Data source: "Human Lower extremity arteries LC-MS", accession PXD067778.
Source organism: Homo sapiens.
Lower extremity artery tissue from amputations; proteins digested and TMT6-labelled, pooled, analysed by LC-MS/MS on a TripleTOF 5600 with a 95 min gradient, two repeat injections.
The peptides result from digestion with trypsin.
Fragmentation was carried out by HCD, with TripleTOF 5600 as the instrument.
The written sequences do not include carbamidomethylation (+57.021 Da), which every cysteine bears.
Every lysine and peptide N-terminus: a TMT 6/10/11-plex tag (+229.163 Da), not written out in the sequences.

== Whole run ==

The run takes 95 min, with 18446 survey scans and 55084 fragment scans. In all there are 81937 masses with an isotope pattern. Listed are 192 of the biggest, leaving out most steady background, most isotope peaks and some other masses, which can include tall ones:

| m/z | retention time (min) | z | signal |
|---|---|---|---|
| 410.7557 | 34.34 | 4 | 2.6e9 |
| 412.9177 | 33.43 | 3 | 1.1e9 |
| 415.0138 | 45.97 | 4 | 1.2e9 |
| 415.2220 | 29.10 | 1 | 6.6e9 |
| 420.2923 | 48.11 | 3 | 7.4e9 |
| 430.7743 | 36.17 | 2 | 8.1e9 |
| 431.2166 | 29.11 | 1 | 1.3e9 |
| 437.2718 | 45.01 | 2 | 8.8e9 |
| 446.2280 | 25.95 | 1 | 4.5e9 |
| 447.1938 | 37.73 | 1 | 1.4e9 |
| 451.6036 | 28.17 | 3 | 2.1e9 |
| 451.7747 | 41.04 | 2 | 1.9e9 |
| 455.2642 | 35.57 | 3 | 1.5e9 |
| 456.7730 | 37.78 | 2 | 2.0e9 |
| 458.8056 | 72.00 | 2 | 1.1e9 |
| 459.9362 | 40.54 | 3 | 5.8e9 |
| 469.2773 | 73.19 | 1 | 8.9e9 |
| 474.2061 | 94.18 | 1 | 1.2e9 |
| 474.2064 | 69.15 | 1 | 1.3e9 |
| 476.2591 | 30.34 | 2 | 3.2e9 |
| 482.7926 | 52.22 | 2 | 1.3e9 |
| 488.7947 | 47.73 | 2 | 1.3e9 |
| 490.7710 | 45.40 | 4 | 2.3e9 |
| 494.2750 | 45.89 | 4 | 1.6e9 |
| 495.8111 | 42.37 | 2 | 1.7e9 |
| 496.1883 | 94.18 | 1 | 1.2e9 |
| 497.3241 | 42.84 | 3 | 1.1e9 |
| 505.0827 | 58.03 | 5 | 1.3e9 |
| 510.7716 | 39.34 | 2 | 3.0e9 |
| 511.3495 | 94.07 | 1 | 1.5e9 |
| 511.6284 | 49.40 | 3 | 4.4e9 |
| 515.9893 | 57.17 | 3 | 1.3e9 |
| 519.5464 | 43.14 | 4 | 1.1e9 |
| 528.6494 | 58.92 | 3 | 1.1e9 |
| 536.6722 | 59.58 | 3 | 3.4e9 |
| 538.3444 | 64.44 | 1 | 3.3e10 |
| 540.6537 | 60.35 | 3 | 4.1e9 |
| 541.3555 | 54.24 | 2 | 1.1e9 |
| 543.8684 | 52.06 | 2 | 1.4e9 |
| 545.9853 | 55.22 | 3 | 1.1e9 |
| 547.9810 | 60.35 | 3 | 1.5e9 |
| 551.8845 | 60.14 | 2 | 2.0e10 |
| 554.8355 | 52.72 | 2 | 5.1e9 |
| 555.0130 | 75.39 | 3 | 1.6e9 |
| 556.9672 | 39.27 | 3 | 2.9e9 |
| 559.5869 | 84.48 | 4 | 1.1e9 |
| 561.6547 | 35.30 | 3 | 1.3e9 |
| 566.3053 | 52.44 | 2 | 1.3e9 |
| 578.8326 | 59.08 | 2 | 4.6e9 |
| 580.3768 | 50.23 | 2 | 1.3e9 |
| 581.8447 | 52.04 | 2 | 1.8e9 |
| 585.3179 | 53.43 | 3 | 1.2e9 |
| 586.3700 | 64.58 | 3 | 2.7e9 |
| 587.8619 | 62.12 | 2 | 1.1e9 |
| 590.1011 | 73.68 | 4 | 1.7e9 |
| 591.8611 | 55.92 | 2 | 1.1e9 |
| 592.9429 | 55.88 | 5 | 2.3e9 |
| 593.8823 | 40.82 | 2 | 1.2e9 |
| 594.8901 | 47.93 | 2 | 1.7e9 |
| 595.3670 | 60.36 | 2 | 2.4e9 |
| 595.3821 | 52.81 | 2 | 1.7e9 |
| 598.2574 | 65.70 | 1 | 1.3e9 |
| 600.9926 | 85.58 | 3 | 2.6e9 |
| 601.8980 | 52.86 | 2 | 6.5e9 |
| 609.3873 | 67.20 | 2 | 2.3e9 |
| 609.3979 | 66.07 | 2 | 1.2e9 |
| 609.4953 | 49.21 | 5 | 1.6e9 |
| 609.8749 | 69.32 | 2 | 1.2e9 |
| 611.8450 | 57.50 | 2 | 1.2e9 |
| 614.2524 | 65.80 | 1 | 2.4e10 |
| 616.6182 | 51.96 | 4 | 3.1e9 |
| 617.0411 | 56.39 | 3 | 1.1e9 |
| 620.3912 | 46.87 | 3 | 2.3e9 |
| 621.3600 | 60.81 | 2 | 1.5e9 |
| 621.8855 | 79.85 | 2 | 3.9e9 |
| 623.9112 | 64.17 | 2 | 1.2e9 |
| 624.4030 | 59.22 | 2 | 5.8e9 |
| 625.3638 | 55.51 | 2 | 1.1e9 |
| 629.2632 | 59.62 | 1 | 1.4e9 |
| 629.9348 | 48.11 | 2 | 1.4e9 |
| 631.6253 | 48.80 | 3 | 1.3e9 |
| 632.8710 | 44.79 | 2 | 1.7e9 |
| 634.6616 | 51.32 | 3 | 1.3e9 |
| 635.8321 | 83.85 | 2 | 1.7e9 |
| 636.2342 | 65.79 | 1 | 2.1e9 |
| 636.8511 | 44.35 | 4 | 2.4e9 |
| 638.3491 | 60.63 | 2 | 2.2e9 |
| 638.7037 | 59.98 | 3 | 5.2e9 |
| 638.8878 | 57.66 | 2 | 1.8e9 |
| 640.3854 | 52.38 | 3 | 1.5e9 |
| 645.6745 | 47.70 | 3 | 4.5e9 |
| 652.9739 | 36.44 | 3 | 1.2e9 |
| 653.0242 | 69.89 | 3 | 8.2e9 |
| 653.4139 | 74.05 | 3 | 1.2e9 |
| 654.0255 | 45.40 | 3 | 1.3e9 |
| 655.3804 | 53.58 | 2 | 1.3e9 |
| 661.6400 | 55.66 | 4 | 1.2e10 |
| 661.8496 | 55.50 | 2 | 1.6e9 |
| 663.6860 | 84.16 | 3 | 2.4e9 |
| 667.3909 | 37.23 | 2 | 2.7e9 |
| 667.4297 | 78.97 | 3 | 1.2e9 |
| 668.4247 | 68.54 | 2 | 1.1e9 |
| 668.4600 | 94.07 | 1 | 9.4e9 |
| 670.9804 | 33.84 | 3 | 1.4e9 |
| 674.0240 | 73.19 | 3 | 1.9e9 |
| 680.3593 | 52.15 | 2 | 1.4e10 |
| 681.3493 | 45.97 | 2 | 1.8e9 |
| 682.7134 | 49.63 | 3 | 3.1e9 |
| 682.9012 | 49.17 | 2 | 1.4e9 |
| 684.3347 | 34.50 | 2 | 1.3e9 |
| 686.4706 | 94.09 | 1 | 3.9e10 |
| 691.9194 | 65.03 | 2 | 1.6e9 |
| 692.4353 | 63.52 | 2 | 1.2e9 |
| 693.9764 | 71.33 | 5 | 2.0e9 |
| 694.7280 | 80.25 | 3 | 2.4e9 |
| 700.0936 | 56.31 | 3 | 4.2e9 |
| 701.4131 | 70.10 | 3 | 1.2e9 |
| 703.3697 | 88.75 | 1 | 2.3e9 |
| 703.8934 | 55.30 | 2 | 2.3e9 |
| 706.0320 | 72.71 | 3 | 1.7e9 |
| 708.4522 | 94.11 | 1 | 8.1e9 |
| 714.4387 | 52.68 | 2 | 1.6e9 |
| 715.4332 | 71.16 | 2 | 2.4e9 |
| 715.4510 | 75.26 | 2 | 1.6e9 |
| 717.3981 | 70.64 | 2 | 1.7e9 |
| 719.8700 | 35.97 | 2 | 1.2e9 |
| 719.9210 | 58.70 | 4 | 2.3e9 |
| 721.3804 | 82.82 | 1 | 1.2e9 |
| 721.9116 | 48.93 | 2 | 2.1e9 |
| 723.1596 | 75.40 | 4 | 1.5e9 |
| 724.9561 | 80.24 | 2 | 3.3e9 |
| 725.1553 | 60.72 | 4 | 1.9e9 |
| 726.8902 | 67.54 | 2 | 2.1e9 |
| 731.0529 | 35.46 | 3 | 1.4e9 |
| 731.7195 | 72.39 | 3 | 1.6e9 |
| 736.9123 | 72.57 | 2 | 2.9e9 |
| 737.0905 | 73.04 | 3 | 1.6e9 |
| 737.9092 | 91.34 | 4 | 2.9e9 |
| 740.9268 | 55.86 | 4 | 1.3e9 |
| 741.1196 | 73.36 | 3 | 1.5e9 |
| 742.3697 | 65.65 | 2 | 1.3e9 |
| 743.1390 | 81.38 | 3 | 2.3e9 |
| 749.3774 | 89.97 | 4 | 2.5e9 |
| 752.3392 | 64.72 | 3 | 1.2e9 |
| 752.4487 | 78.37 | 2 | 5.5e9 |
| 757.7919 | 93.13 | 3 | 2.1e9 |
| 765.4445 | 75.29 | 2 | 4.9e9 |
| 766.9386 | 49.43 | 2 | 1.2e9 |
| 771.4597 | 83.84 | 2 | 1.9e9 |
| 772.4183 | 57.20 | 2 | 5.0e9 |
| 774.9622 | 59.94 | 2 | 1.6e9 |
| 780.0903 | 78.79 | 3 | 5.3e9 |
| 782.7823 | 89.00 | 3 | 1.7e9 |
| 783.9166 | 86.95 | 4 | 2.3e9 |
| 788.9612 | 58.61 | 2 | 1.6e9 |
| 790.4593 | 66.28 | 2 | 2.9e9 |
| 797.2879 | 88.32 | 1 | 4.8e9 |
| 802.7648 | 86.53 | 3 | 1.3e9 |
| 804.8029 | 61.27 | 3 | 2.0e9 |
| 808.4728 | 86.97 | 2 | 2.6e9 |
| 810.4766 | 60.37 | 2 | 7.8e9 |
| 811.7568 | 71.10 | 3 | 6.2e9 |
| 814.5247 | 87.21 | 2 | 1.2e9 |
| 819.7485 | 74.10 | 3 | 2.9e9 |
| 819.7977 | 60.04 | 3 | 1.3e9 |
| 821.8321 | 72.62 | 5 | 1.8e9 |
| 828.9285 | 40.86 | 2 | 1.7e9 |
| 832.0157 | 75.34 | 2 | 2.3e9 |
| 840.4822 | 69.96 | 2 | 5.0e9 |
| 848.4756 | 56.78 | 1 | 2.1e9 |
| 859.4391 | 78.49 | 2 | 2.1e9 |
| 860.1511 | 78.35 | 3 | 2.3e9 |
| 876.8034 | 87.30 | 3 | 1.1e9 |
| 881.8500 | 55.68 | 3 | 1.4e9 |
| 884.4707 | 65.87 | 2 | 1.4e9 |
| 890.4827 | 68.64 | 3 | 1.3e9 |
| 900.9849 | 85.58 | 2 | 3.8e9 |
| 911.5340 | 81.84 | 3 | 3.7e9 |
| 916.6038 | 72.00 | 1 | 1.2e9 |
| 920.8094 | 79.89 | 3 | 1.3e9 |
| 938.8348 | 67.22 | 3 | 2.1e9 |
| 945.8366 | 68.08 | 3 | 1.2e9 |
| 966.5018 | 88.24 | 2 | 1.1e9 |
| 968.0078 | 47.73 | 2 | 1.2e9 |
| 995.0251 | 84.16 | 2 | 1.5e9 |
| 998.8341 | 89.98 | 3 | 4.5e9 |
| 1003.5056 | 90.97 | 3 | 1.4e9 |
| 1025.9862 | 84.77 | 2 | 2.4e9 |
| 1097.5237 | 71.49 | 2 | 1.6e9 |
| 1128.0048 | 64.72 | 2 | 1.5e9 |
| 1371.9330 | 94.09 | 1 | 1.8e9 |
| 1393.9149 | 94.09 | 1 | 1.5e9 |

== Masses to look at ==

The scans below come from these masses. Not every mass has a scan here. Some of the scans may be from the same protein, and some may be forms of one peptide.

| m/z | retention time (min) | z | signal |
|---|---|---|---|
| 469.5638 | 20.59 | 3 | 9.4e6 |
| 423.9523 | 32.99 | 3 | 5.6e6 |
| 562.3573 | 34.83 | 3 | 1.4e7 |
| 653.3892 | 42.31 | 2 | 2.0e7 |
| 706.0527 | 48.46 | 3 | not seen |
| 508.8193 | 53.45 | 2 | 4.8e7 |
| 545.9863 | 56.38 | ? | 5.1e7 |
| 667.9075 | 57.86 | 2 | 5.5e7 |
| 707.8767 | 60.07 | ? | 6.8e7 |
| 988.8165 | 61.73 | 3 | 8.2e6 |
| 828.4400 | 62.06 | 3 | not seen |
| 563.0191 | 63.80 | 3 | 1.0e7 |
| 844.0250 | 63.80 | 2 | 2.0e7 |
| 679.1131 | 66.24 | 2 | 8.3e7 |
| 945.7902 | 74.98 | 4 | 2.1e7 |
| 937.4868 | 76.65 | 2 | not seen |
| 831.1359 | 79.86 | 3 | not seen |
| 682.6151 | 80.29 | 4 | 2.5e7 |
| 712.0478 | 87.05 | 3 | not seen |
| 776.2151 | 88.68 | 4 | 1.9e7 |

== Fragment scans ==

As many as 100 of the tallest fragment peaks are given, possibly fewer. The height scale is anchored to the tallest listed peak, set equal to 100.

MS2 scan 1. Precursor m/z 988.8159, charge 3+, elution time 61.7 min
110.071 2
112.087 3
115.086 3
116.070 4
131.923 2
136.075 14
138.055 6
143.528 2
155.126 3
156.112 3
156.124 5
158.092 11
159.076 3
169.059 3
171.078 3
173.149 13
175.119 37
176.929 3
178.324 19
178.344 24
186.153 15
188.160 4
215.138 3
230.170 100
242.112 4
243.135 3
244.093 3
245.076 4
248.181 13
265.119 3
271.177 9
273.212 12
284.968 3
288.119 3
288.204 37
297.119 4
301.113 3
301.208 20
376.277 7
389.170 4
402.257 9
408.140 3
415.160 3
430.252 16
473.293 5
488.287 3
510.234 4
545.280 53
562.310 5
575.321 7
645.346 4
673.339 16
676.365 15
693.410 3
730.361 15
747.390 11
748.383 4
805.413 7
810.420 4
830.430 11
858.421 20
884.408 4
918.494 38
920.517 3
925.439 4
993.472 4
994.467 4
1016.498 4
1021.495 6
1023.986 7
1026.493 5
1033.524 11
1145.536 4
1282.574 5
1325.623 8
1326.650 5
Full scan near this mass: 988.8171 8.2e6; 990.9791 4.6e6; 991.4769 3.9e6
Assigned peaks:
175.119,y1 +R
288.204,y2 +L
488.287,y4 +AE
575.321,y5 +S
676.365,y6 +T
805.413,y7 +E
918.494,y8 +L
1033.524,y9 +D
1325.623,y11 +YE
301.208,b1 +A
430.252,b2 +E
545.280,b3 +D
673.339,b4 +Q
730.361,b5 +G
858.421,b6 +Q
1021.495,b7 +Y
1282.574,b9 +TC
1023.986,b13++
158.092,y1-NH3
271.177,y2-NH3
1016.498,y9-NH3
1145.536,y10-NH3
273.212,a1
402.257,a2
645.346,a4
830.430,a6
159.076,SA internal
215.138,LE-CO internal
243.135,LE internal
244.093,DQ internal
245.076,ED internal
265.119,YT internal
288.119,SAE internal
389.170,ETSA internal
408.140,YED internal
112.087,immonium R-NH3
136.075,immonium Y
230.170,whole tag
Interpretation: AEDQGQYTCKYEDLETSAELR (prob. 99%)
Protein: Titin (TTN, Q8WZ42)

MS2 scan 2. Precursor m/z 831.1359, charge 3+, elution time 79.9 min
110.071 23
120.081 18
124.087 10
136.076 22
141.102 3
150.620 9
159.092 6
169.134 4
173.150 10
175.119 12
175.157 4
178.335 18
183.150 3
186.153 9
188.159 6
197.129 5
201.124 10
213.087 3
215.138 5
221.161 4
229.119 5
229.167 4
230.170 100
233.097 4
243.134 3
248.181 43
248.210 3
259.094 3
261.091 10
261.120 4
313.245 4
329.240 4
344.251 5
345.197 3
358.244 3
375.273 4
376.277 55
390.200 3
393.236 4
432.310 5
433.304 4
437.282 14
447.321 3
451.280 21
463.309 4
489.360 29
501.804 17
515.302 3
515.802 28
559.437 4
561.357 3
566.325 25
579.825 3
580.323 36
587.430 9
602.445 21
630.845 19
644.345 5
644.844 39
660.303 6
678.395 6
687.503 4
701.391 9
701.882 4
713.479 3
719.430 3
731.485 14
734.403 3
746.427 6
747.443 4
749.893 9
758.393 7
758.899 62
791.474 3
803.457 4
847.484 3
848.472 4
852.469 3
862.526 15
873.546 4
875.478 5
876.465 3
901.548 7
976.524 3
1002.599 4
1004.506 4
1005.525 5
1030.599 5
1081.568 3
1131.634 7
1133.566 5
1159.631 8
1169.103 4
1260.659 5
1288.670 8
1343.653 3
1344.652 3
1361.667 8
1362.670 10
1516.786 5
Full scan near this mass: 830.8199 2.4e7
Assigned peaks:
376.277,y1 +K
489.360,y2 +L
602.445,y3 +L
731.485,y4 +E
862.526,y5 +M
587.430,b1 +K
358.244,b3++ +GA
901.548,b5 +GE
451.280,b5++
1030.599,b6 +E
515.802,b6++
1159.631,b7 +E
580.323,b7++
1288.670,b8 +E
644.844,b8++
701.391,b9++ +I
1516.786,b10 +D
758.899,b10++
713.479,y4-H2O
749.893,b10-H2O++
559.437,a1
1002.599,a6
230.170,whole tag
Interpretation: KGAGEEEEIDIMELLK (prob. 99%)
Protein: Titin (TTN, Q8WZ42)

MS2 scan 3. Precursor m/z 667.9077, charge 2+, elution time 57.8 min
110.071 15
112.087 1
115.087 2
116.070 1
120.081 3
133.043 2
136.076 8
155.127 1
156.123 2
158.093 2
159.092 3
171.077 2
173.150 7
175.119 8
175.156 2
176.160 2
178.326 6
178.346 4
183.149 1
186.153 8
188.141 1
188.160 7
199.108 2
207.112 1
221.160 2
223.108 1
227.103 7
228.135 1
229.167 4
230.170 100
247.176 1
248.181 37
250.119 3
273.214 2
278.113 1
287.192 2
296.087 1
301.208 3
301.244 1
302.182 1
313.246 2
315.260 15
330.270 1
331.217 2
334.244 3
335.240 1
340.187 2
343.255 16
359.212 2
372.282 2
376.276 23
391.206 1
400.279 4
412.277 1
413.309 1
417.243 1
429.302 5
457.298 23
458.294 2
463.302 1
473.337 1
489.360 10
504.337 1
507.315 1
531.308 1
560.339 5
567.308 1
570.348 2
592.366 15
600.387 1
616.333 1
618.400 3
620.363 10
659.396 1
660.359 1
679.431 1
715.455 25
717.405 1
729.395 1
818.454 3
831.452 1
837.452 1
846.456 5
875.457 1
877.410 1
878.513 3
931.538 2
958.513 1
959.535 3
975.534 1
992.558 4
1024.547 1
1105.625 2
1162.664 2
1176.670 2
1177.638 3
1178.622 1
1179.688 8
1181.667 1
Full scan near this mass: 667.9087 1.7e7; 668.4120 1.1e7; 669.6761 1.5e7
Assigned peaks:
376.276,y1 +K
489.360,y2 +I
618.400,y3 +E
715.455,y4 +P
878.513,y5 +Y
992.558,y6 +N
343.255,b1 +I
457.298,b2 +N
620.363,b3 +Y
717.405,b4 +P
846.456,b5 +E
959.535,b6 +I
600.387,y3-H2O
975.534,y6-NH3
315.260,a1
429.302,a2
592.366,a3
659.396,precursor-NH3++
340.187,PEI internal
136.076,immonium Y
230.170,whole tag
Interpretation: INYPEIK (prob. 99%)
Protein: Titin (TTN, Q8WZ42)

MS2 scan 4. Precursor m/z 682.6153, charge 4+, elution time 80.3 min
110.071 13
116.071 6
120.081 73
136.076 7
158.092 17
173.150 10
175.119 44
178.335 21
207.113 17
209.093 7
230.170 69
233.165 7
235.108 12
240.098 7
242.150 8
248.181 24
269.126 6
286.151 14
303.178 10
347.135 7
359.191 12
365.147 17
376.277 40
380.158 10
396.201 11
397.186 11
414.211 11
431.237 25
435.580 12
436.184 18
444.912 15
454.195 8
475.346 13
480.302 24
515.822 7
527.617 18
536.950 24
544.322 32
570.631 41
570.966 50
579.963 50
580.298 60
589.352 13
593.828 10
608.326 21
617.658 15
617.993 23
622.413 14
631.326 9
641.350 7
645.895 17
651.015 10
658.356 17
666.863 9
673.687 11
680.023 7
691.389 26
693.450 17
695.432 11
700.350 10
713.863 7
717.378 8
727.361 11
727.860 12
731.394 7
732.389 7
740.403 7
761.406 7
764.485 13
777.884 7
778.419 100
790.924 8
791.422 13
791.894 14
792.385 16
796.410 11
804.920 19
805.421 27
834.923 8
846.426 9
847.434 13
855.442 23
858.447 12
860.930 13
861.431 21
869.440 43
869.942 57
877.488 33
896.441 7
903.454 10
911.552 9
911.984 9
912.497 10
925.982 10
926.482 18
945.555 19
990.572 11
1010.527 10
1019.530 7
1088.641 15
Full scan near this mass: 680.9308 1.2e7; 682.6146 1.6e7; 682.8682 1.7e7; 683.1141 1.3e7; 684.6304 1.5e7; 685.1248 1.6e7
Assigned peaks:
175.119,y1 +R
303.178,y2 +Q
431.237,y3 +Q
544.322,y4 +I
691.389,y5 +F
778.419,y6 +S
877.488,y7 +V
990.572,y8 +L
761.406,y16+++
717.378,b4
359.191,b4++
846.426,b5 +E
666.863,b7++ +KE
444.912,b7+++
740.403,b8++ +F
804.920,b9++ +E
536.950,b9+++
869.440,b10++ +E
579.963,b10+++
925.982,b11++ +L
617.658,b11+++
158.092,y1-NH3
286.151,y2-NH3
414.211,y3-NH3
700.350,b4-NH3
593.828,b6-NH3++
658.356,b7-NH3++
731.394,b8-H2O++
796.410,b9-NH3++
860.930,b10-NH3++
1010.527,b13-NH3++
120.081,immonium F
230.170,whole tag
580.298,b10+++ iso1
617.993,b11+++ iso1
805.421,b9++ iso1
861.431,b10-NH3++ iso1
869.942,b10++ iso1
926.482,b11++ iso1
Interpretation: SERDEKEFEELVSFIQQR (prob. 99%)
Protein: Titin (TTN, Q8WZ42)

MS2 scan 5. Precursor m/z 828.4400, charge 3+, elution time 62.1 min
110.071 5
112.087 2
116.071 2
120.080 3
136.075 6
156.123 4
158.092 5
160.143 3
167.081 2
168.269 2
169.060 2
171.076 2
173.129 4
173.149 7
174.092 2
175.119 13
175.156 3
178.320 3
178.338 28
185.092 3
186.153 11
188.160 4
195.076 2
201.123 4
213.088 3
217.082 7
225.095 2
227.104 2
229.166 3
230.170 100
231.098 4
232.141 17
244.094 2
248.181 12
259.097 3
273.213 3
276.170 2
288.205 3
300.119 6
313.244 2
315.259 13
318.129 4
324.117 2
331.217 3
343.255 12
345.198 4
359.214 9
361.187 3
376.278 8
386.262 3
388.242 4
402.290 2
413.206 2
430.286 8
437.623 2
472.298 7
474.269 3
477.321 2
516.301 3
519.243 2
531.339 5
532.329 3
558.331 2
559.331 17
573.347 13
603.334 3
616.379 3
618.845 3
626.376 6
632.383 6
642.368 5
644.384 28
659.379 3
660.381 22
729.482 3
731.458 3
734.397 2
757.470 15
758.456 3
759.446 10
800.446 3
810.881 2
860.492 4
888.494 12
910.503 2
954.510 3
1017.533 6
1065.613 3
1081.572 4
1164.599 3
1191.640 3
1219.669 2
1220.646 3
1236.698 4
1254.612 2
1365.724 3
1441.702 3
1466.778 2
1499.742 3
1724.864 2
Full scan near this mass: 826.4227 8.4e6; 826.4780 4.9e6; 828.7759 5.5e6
Assigned peaks:
175.119,y1 +R
232.141,y2 +G
361.187,y3 +E
474.269,y4 +L
1065.613,y7 +SFK
1236.698,y9 +GN
618.845,y9++
1365.724,y10 +E
1466.778,y11 +T
1724.864,y13 +EE
343.255,b1 +L
430.286,b2 +S
559.331,b3 +E
660.381,b4 +T
759.446,b5 +V
888.494,b6 +E
1017.533,b7 +E
158.092,y1-NH3
1219.669,y9-NH3
642.368,b4-H2O
315.259,a1
402.290,a2
531.339,a3
632.383,a4
860.492,a6
300.119,SET-H2O internal
318.129,SET internal
112.087,immonium R-NH3
120.080,immonium F
230.170,whole tag
Interpretation: LSETVEETEGNSFKLEGR (prob. 99%)
Protein: Titin (TTN, Q8WZ42)

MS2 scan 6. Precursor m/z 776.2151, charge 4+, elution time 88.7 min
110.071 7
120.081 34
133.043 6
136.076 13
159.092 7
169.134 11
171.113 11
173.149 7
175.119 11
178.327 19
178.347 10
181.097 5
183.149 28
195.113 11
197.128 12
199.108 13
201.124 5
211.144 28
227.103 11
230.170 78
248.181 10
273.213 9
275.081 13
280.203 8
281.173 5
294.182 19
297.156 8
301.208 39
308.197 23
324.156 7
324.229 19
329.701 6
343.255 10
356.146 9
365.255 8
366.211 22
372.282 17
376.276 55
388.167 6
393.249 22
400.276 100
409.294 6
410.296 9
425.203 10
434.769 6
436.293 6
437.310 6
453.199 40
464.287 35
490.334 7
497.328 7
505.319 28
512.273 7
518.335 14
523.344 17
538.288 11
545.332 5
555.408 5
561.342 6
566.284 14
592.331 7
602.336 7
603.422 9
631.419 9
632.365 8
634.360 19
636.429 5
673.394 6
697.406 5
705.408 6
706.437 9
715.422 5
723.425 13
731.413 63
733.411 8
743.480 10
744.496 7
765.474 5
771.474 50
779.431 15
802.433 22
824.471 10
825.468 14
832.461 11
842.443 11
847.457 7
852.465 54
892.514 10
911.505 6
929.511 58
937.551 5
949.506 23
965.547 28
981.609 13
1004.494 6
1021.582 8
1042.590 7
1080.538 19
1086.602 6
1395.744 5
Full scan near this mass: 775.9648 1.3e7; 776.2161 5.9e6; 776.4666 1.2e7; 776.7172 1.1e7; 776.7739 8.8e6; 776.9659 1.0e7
Assigned peaks:
376.276,y1 +K
505.319,y2 +E
634.360,y3 +E
731.413,y4 +P
366.211,y4++
832.461,y5 +T
929.511,y6 +P
1042.590,y7 +L
301.208,b1 +A
400.276,b2 +V
497.328,b3 +P
723.425,b5 +PE
852.465,b6 +E
965.547,b7 +I
911.505,y6-H2O
705.408,b5-H2O
273.213,a1
372.282,a2
824.471,a6
937.551,a7
294.182,VPP internal
308.197,IPP internal
324.156,PPE internal
324.229,IPL internal
356.146,PEE internal
393.249,PPVV internal
425.203,PTPE internal
437.310,IPLL internal
453.199,PPEE internal
464.287,PPVVA internal
518.335,PPIPL internal
561.342,PPVVAP internal
566.284,PPEEI internal
631.419,PPIPLL internal
230.170,whole tag
825.468,a6 iso1
Interpretation: AVPPEEIPPVVAPPIPLLLPTPEEK isolated at M+1 (prob. 99%)
Protein: Titin (TTN, Q8WZ42)

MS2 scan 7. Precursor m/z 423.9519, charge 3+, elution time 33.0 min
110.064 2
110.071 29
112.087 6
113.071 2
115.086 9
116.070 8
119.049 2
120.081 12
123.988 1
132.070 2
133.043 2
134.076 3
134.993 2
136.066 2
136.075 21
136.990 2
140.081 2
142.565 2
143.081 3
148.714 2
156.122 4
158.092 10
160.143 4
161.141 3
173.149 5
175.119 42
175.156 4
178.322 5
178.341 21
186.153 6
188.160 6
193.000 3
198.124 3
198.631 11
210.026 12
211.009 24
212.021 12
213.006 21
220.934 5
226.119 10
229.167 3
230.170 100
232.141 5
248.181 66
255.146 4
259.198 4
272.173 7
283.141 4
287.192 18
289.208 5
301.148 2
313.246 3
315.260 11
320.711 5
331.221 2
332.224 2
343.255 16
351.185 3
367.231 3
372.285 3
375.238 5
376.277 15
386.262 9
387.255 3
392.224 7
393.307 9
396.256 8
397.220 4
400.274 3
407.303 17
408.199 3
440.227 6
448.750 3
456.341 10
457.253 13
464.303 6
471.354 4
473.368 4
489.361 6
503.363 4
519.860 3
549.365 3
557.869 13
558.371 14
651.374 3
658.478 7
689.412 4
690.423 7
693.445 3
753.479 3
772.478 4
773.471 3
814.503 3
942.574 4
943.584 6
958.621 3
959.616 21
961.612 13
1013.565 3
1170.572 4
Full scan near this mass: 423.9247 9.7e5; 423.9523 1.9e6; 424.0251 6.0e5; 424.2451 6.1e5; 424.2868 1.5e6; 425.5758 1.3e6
Assigned peaks:
175.119,y1 +R
232.141,y2 +G
457.253,y4 +PQ
814.503,y5 +K
464.303,y6++ +L
343.255,b1 +I
456.341,b2 +L
407.303,b3++ +K
519.860,b5++ +PQ
158.092,y1-NH3
440.227,y4-NH3
315.260,a1
112.087,immonium R-NH3
230.170,whole tag
Interpretation: ILKPQGR (prob. 60%); else LIKPQGR (prob. 30%)
Mass alone cannot separate the I and L versions.
Protein: Titin (TTN, Q8WZ42) (or a close relative)

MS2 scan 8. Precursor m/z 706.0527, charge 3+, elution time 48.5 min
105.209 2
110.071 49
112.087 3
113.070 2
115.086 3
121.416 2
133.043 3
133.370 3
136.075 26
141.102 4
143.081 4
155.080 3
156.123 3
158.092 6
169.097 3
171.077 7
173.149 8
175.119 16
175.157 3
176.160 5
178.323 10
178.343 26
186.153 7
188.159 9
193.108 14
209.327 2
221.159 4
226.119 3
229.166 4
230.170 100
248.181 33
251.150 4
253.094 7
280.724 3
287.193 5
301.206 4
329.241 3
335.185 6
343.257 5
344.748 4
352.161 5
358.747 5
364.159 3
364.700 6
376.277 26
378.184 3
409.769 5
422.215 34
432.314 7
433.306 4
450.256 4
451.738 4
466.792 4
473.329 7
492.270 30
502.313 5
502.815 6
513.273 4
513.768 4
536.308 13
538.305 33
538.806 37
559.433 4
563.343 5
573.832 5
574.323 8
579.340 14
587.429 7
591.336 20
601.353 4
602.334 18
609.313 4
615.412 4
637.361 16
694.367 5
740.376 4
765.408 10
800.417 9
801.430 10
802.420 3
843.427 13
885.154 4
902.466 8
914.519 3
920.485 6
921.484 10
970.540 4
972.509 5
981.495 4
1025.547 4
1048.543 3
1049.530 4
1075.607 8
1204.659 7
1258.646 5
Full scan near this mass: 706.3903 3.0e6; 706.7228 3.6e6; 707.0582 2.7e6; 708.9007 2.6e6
Assigned peaks:
376.277,y1 +K
536.308,y2 +C
637.361,y3 +T
800.417,y4 +Y
970.540,y6 +GL
587.429,b1 +K
1075.607,b6
538.305,b6++
573.832,b7++ +A
602.334,b8++ +G
559.433,a1
133.043,immonium C(cam)
136.075,immonium Y
230.170,whole tag
538.806,b6++ iso1
Interpretation: KAGMNDAGLYTCK (prob. 99%)
Protein: Titin (TTN, Q8WZ42)

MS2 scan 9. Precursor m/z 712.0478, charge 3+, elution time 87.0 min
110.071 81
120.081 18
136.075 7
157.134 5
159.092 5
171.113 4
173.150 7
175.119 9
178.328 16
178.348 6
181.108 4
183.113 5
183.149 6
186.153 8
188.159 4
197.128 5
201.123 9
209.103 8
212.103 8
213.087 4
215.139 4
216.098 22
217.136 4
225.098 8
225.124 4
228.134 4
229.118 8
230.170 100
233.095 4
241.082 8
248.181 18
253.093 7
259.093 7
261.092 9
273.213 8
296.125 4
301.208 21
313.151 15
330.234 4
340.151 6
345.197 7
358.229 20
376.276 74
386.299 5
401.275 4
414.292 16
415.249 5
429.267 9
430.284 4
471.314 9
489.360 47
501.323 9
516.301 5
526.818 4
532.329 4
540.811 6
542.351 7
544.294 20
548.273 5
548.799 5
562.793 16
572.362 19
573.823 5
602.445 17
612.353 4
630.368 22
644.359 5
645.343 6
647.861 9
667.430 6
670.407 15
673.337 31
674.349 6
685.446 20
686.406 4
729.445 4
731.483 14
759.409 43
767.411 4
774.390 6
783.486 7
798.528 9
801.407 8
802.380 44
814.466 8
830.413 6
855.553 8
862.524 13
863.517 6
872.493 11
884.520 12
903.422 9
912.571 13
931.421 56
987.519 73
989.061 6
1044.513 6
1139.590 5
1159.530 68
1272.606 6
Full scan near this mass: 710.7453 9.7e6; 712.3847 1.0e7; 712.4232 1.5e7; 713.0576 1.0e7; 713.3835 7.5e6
Against scan 2, the neutral mass is about 357.26 Da lighter. Shared peaks include scan 2's y1, y2, y3, y4 and y5. Moved by the same mass: that scan's b5 to 544.294 (b4 here), b6 to 673.337 (b5 here), b7 to 802.380 (b6 here), b8 to 931.421 (b7 here), b10 to 1159.530 (b9 here).
Assigned peaks:
376.276,y1 +K
489.360,y2 +L
602.445,y3 +L
731.483,y4 +E
862.524,y5 +M
358.229,b2 +GA
415.249,b3 +G
544.294,b4 +E
673.337,b5 +E
802.380,b6 +E
931.421,b7 +E
1044.513,b8 +I
1159.530,b9 +D
1272.606,b10 +I
330.234,a2
516.301,a4
645.343,a5
903.422,a7
230.170,whole tag
Interpretation: GAGEEEEIDIMELLK (prob. 99%)
Protein: Titin (TTN, Q8WZ42)

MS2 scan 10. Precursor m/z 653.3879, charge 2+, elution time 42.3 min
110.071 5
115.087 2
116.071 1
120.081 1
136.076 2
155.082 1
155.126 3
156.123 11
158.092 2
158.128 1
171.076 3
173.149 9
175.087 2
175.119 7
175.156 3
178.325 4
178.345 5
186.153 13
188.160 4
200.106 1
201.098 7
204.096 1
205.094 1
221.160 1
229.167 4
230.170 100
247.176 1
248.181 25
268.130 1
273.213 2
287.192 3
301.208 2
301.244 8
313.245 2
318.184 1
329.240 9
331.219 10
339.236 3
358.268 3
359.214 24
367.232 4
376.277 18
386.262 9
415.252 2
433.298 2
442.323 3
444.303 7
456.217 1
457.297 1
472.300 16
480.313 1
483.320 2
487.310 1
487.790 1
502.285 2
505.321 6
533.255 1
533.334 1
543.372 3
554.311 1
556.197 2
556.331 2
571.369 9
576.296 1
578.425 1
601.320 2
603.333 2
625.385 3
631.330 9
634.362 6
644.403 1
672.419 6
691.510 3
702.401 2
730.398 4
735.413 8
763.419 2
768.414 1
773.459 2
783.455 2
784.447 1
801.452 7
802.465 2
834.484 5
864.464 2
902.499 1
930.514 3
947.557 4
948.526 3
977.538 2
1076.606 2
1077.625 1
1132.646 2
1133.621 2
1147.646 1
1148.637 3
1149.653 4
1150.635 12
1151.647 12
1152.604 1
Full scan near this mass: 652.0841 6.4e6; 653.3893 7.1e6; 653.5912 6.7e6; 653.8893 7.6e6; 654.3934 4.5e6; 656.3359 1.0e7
Assigned peaks:
376.277,y1 +K
505.321,y2 +E
634.362,y3 +E
735.413,y4 +T
834.484,y5 +V
947.557,y6 +I
359.214,b1 +E
472.300,b2 +I
571.369,b3 +V
672.419,b4 +T
801.452,b5 +E
930.514,b6 +E
358.268,y1-H2O
487.310,y2-H2O
783.455,b5-H2O
331.219,a1
444.303,a2
543.372,a3
230.170,whole tag
Interpretation: EIVTEEK (prob. 99%)
Protein: Titin (TTN, Q8WZ42)

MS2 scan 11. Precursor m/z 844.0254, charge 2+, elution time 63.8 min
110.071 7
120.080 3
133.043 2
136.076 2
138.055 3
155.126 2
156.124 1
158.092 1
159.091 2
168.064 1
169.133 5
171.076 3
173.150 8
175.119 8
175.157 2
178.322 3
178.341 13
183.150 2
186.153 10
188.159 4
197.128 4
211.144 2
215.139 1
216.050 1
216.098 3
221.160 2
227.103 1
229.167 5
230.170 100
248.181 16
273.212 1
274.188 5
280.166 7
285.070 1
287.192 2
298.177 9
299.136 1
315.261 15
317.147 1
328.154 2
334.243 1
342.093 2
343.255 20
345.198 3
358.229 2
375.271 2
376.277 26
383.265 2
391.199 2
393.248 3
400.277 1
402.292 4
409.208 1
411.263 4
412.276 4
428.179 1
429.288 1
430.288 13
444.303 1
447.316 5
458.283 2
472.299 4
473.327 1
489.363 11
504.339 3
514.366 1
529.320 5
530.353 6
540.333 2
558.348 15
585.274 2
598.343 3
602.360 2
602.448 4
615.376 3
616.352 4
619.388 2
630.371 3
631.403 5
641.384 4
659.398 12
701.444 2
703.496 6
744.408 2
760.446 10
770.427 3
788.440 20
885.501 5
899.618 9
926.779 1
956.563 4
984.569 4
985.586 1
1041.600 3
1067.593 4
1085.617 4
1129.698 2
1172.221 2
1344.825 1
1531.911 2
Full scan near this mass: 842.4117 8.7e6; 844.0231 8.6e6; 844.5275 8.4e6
Assigned peaks:
376.277,y1 +K
489.363,y2 +I
602.448,y3 +L
703.496,y4 +T
899.618,y6 +PV
1129.698,y8 +TE
343.255,b1 +L
430.288,b2 +S
558.348,b3 +Q
659.398,b4 +T
788.440,b5 +E
885.501,b6 +P
984.569,b7 +V
1085.617,b8 +T
412.276,b2-H2O
540.333,b3-H2O
641.384,b4-H2O
770.427,b5-H2O
1067.593,b8-H2O
315.261,a1
402.292,a2
530.353,a3
631.403,a4
760.446,a5
956.563,a7
280.166,PVT-H2O internal
298.177,PVT internal
299.136,SQT-H2O internal
317.147,SQT internal
328.154,TEP internal
411.263,PVTL internal
230.170,whole tag
Interpretation: LSQTEPVTLIK (prob. 99%)
Protein: Titin (TTN, Q8WZ42)

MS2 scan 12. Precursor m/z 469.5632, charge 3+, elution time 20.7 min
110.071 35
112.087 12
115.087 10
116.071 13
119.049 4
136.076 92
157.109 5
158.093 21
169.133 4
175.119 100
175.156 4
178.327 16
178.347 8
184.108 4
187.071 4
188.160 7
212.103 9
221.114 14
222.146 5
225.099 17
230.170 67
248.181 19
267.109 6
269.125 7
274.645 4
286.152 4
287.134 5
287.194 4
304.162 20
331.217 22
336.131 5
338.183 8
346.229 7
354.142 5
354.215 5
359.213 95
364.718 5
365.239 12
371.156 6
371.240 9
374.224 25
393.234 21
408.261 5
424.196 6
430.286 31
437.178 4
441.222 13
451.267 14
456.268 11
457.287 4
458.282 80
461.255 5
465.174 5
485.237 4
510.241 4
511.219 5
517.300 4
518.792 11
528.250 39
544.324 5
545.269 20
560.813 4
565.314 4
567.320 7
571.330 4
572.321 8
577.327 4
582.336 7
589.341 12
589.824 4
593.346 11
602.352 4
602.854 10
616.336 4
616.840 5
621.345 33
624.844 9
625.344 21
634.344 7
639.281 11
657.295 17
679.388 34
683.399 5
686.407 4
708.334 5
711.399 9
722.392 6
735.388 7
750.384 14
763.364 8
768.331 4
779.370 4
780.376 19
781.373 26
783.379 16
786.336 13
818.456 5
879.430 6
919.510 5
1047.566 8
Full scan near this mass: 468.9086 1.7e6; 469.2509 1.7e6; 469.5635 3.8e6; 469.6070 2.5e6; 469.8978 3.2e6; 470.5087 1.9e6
Assigned peaks:
175.119,y1 +R
304.162,y2 +E
441.222,y3 +H
221.114,y3++
528.250,y4 +S
657.295,y5 +E
786.336,y6 +E
359.213,b1 +E
458.282,b2 +V
621.345,b3 +Y
750.384,b4 +E
879.430,b5 +E
157.109,y1-H2O
158.093,y1-NH3
286.152,y2-H2O
287.134,y2-NH3
424.196,y3-NH3
510.241,y4-H2O
639.281,y5-H2O
768.331,y6-H2O
331.217,a1
430.286,a2
593.346,a3
722.392,a4
225.099,SH internal
267.109,HE internal
336.131,ESH-H2O internal
354.142,ESH internal
110.071,immonium H
112.087,immonium R-NH3
136.076,immonium Y
230.170,whole tag
Interpretation: EVYEESHER (prob. 99%)
Protein: Titin (TTN, Q8WZ42)

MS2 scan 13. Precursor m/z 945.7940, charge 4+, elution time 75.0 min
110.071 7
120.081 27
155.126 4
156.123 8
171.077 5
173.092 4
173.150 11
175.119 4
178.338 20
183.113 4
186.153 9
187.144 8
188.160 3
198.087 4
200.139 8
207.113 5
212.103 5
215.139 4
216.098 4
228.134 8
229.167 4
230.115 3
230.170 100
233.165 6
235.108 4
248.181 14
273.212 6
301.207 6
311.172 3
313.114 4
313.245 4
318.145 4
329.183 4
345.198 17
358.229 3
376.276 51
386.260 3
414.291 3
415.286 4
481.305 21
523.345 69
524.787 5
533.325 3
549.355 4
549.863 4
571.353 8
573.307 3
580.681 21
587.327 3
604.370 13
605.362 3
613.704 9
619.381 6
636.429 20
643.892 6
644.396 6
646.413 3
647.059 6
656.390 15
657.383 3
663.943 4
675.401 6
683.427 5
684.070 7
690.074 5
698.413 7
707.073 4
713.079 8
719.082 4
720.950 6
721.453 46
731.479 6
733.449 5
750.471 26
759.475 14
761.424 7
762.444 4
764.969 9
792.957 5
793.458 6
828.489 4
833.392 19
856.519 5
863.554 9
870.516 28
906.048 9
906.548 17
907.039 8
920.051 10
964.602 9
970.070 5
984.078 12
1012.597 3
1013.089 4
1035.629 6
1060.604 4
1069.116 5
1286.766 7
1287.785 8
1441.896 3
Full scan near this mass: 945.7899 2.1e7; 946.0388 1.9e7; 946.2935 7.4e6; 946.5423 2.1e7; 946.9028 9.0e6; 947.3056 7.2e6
Assigned peaks:
376.276,y1 +K
523.345,y2 +F
636.429,y3 +I
750.471,y4 +N
863.554,y5 +L
964.602,y6 +T
1035.629,y7 +A
345.198,b1 +D
759.475,b3 +GK
663.943,b6++ +PLK
1441.896,b7 +D
721.453,b7++
481.305,b7+++
764.969,b8++ +S
870.516,b10++ +PN
580.681,b10+++
920.051,b11++ +V
613.704,b11+++
984.078,b12++ +Q
656.390,b12+++
690.074,b13+++ +T
719.082,b14+++ +S
733.449,y4-NH3
1069.116,b14-H2O++
731.479,a3
173.092,TA internal
187.144,TL-CO internal
198.087,NT-H2O internal
200.139,VQ-CO internal
207.113,SF-CO internal
212.103,PN internal
215.139,TL internal
216.098,NT internal
228.134,VQ internal
230.115,QT internal
235.108,SF internal
311.172,PNV internal
329.183,VQT internal
415.286,GK internal
683.427,PLKD internal
120.081,immonium F
230.170,whole tag
Interpretation: DGKPLKDSPNVQTSFLDNTATLNIFK (prob. 99%)
Protein: Titin (TTN, Q8WZ42)

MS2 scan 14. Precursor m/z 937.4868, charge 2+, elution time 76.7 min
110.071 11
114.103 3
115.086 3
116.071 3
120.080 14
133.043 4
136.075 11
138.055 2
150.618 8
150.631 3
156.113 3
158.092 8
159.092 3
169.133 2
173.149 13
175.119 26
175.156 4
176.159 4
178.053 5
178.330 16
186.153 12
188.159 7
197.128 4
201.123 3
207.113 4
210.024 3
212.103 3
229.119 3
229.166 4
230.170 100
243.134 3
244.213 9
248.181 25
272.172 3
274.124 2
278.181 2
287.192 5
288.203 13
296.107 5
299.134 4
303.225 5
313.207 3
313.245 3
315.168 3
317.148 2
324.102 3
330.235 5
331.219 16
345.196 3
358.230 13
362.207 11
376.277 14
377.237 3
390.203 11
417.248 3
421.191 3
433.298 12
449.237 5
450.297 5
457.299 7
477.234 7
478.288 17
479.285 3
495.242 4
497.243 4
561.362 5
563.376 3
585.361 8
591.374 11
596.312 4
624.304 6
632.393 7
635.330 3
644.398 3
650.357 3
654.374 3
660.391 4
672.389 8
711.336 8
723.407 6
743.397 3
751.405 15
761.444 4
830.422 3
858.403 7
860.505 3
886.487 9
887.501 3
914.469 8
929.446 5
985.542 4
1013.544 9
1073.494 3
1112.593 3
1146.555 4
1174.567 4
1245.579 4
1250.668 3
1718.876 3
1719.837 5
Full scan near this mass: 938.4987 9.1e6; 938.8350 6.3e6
Assigned peaks:
175.119,y1 +R
288.203,y2 +L
417.248,y3 +E
1250.668,y12
390.203,b1 +C
477.234,b2 +S
624.304,b3 +F
711.336,b4 +S
858.403,b5 +F
929.446,b6 +A
1073.494,b8 +SG
1245.579,b10 +TA
158.092,y1-NH3
362.207,a1
449.237,a2
596.312,a3
120.080,immonium F
133.043,immonium C(cam)
230.170,whole tag
Interpretation: CSFSFASGTAVLELR (prob. 99%)
Protein: Titin (TTN, Q8WZ42)

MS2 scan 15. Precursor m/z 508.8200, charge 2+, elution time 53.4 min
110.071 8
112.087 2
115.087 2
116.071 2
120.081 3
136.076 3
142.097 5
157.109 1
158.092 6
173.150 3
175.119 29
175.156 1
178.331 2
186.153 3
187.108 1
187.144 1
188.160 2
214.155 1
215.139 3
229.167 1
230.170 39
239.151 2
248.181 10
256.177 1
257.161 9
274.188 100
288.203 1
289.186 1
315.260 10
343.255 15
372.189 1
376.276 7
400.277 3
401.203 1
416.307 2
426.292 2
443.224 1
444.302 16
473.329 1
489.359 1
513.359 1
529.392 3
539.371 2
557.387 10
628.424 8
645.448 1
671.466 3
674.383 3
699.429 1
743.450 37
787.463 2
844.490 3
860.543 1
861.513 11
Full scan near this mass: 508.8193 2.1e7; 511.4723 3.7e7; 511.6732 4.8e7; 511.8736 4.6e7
Assigned peaks:
175.119,y1 +R
274.188,y2 +V
674.383,y6
343.255,b1 +L
444.302,b2 +T
557.387,b3 +I
628.424,b4 +A
743.450,b5 +D
157.109,y1-H2O
158.092,y1-NH3
256.177,y2-H2O
257.161,y2-NH3
372.189,y3-NH3
443.224,y4-NH3
426.292,b2-H2O
539.371,b3-H2O
315.260,a1
416.307,a2
529.392,a3
187.144,TI-CO internal
215.139,TI internal
401.203,TIAD internal
112.087,immonium R-NH3
230.170,whole tag
Interpretation: LTIADVR (prob. 99%)
Protein: Titin (TTN, Q8WZ42)

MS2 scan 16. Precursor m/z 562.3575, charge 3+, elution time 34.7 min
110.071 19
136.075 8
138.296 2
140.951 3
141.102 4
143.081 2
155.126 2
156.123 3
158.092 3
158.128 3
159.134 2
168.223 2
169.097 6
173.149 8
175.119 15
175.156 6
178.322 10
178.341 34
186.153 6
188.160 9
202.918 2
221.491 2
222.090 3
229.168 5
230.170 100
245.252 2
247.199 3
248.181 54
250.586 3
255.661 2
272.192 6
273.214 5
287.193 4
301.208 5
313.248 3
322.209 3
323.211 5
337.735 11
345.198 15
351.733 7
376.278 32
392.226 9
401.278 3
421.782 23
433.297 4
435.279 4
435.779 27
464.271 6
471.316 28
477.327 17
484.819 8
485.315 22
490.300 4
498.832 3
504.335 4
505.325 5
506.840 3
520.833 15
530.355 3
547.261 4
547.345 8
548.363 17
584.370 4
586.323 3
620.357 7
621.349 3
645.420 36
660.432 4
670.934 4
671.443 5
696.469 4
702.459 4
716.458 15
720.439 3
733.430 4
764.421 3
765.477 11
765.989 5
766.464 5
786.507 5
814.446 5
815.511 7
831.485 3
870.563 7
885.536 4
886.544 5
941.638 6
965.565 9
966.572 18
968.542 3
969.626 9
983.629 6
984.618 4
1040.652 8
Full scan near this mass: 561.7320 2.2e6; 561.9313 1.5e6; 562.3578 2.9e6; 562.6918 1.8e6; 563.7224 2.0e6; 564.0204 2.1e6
Assigned peaks:
376.278,y1 +K
477.327,y2 +T
548.363,y3 +A
645.420,y4 +P
323.211,y4++
716.458,y5 +A
815.511,y6 +V
886.544,y7 +A
983.629,y8 +P
670.934,y9++ +K
345.198,b1 +D
702.459,b2 +K
351.733,b2++
870.563,b4 +PA
435.779,b4++
969.626,b5 +V
485.315,b5++
1040.652,b6 +A
520.833,b6++
530.355,y3-H2O
435.279,y7-NH3++
966.572,y8-NH3
230.170,whole tag
Interpretation: DKPAVAPATK (prob. 99%)
Protein: Titin (TTN, Q8WZ42)

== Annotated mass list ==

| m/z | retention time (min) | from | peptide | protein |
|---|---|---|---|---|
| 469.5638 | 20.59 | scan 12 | EVYEESHER | TTN |
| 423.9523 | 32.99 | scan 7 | ILKPQGR (I or L uncertain) | TTN (or a close relative) |
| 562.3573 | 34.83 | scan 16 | DKPAVAPATK | TTN |
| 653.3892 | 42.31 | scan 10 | EIVTEEK | TTN |
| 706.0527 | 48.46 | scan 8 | KAGMNDAGLYTCK | TTN |
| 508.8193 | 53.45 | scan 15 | LTIADVR | TTN |
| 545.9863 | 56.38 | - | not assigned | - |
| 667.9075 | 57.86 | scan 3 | INYPEIK | TTN |
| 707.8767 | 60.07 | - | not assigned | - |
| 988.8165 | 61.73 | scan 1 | AEDQGQYTCKYEDLETSAELR | TTN |
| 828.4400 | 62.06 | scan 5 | LSETVEETEGNSFKLEGR | TTN |
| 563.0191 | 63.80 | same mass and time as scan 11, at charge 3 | LSQTEPVTLIK | TTN |
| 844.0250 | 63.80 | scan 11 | LSQTEPVTLIK | TTN |
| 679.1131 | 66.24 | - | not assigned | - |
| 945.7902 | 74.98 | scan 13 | DGKPLKDSPNVQTSFLDNTATLNIFK | TTN |
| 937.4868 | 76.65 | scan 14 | CSFSFASGTAVLELR | TTN |
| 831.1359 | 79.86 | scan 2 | KGAGEEEEIDIMELLK | TTN |
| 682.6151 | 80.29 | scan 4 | SERDEKEFEELVSFIQQR | TTN |
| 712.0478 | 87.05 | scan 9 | GAGEEEEIDIMELLK | TTN |
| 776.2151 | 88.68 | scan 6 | AVPPEEIPPVVAPPIPLLLPTPEEK isolated at M+1 | TTN |

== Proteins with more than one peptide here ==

- Scans 1, 2, 3, 4, 5, 6, 7, 8, 9, 10, 11, 12, 13, 14, 15 and 16: 16 peptides of Titin (TTN, Q8WZ42). These scans cover residues 9020-9045, 9182-9199, 9238-9250, 9319-9333, 9364-9373, 9496-9511, 9559-9587, 9608-9614, 9710-9716, 9728-9755, 9878-9902, 10082-10090 and 10194-10200 of its 34350 residues. 1 of the peptides could also come from a close relative.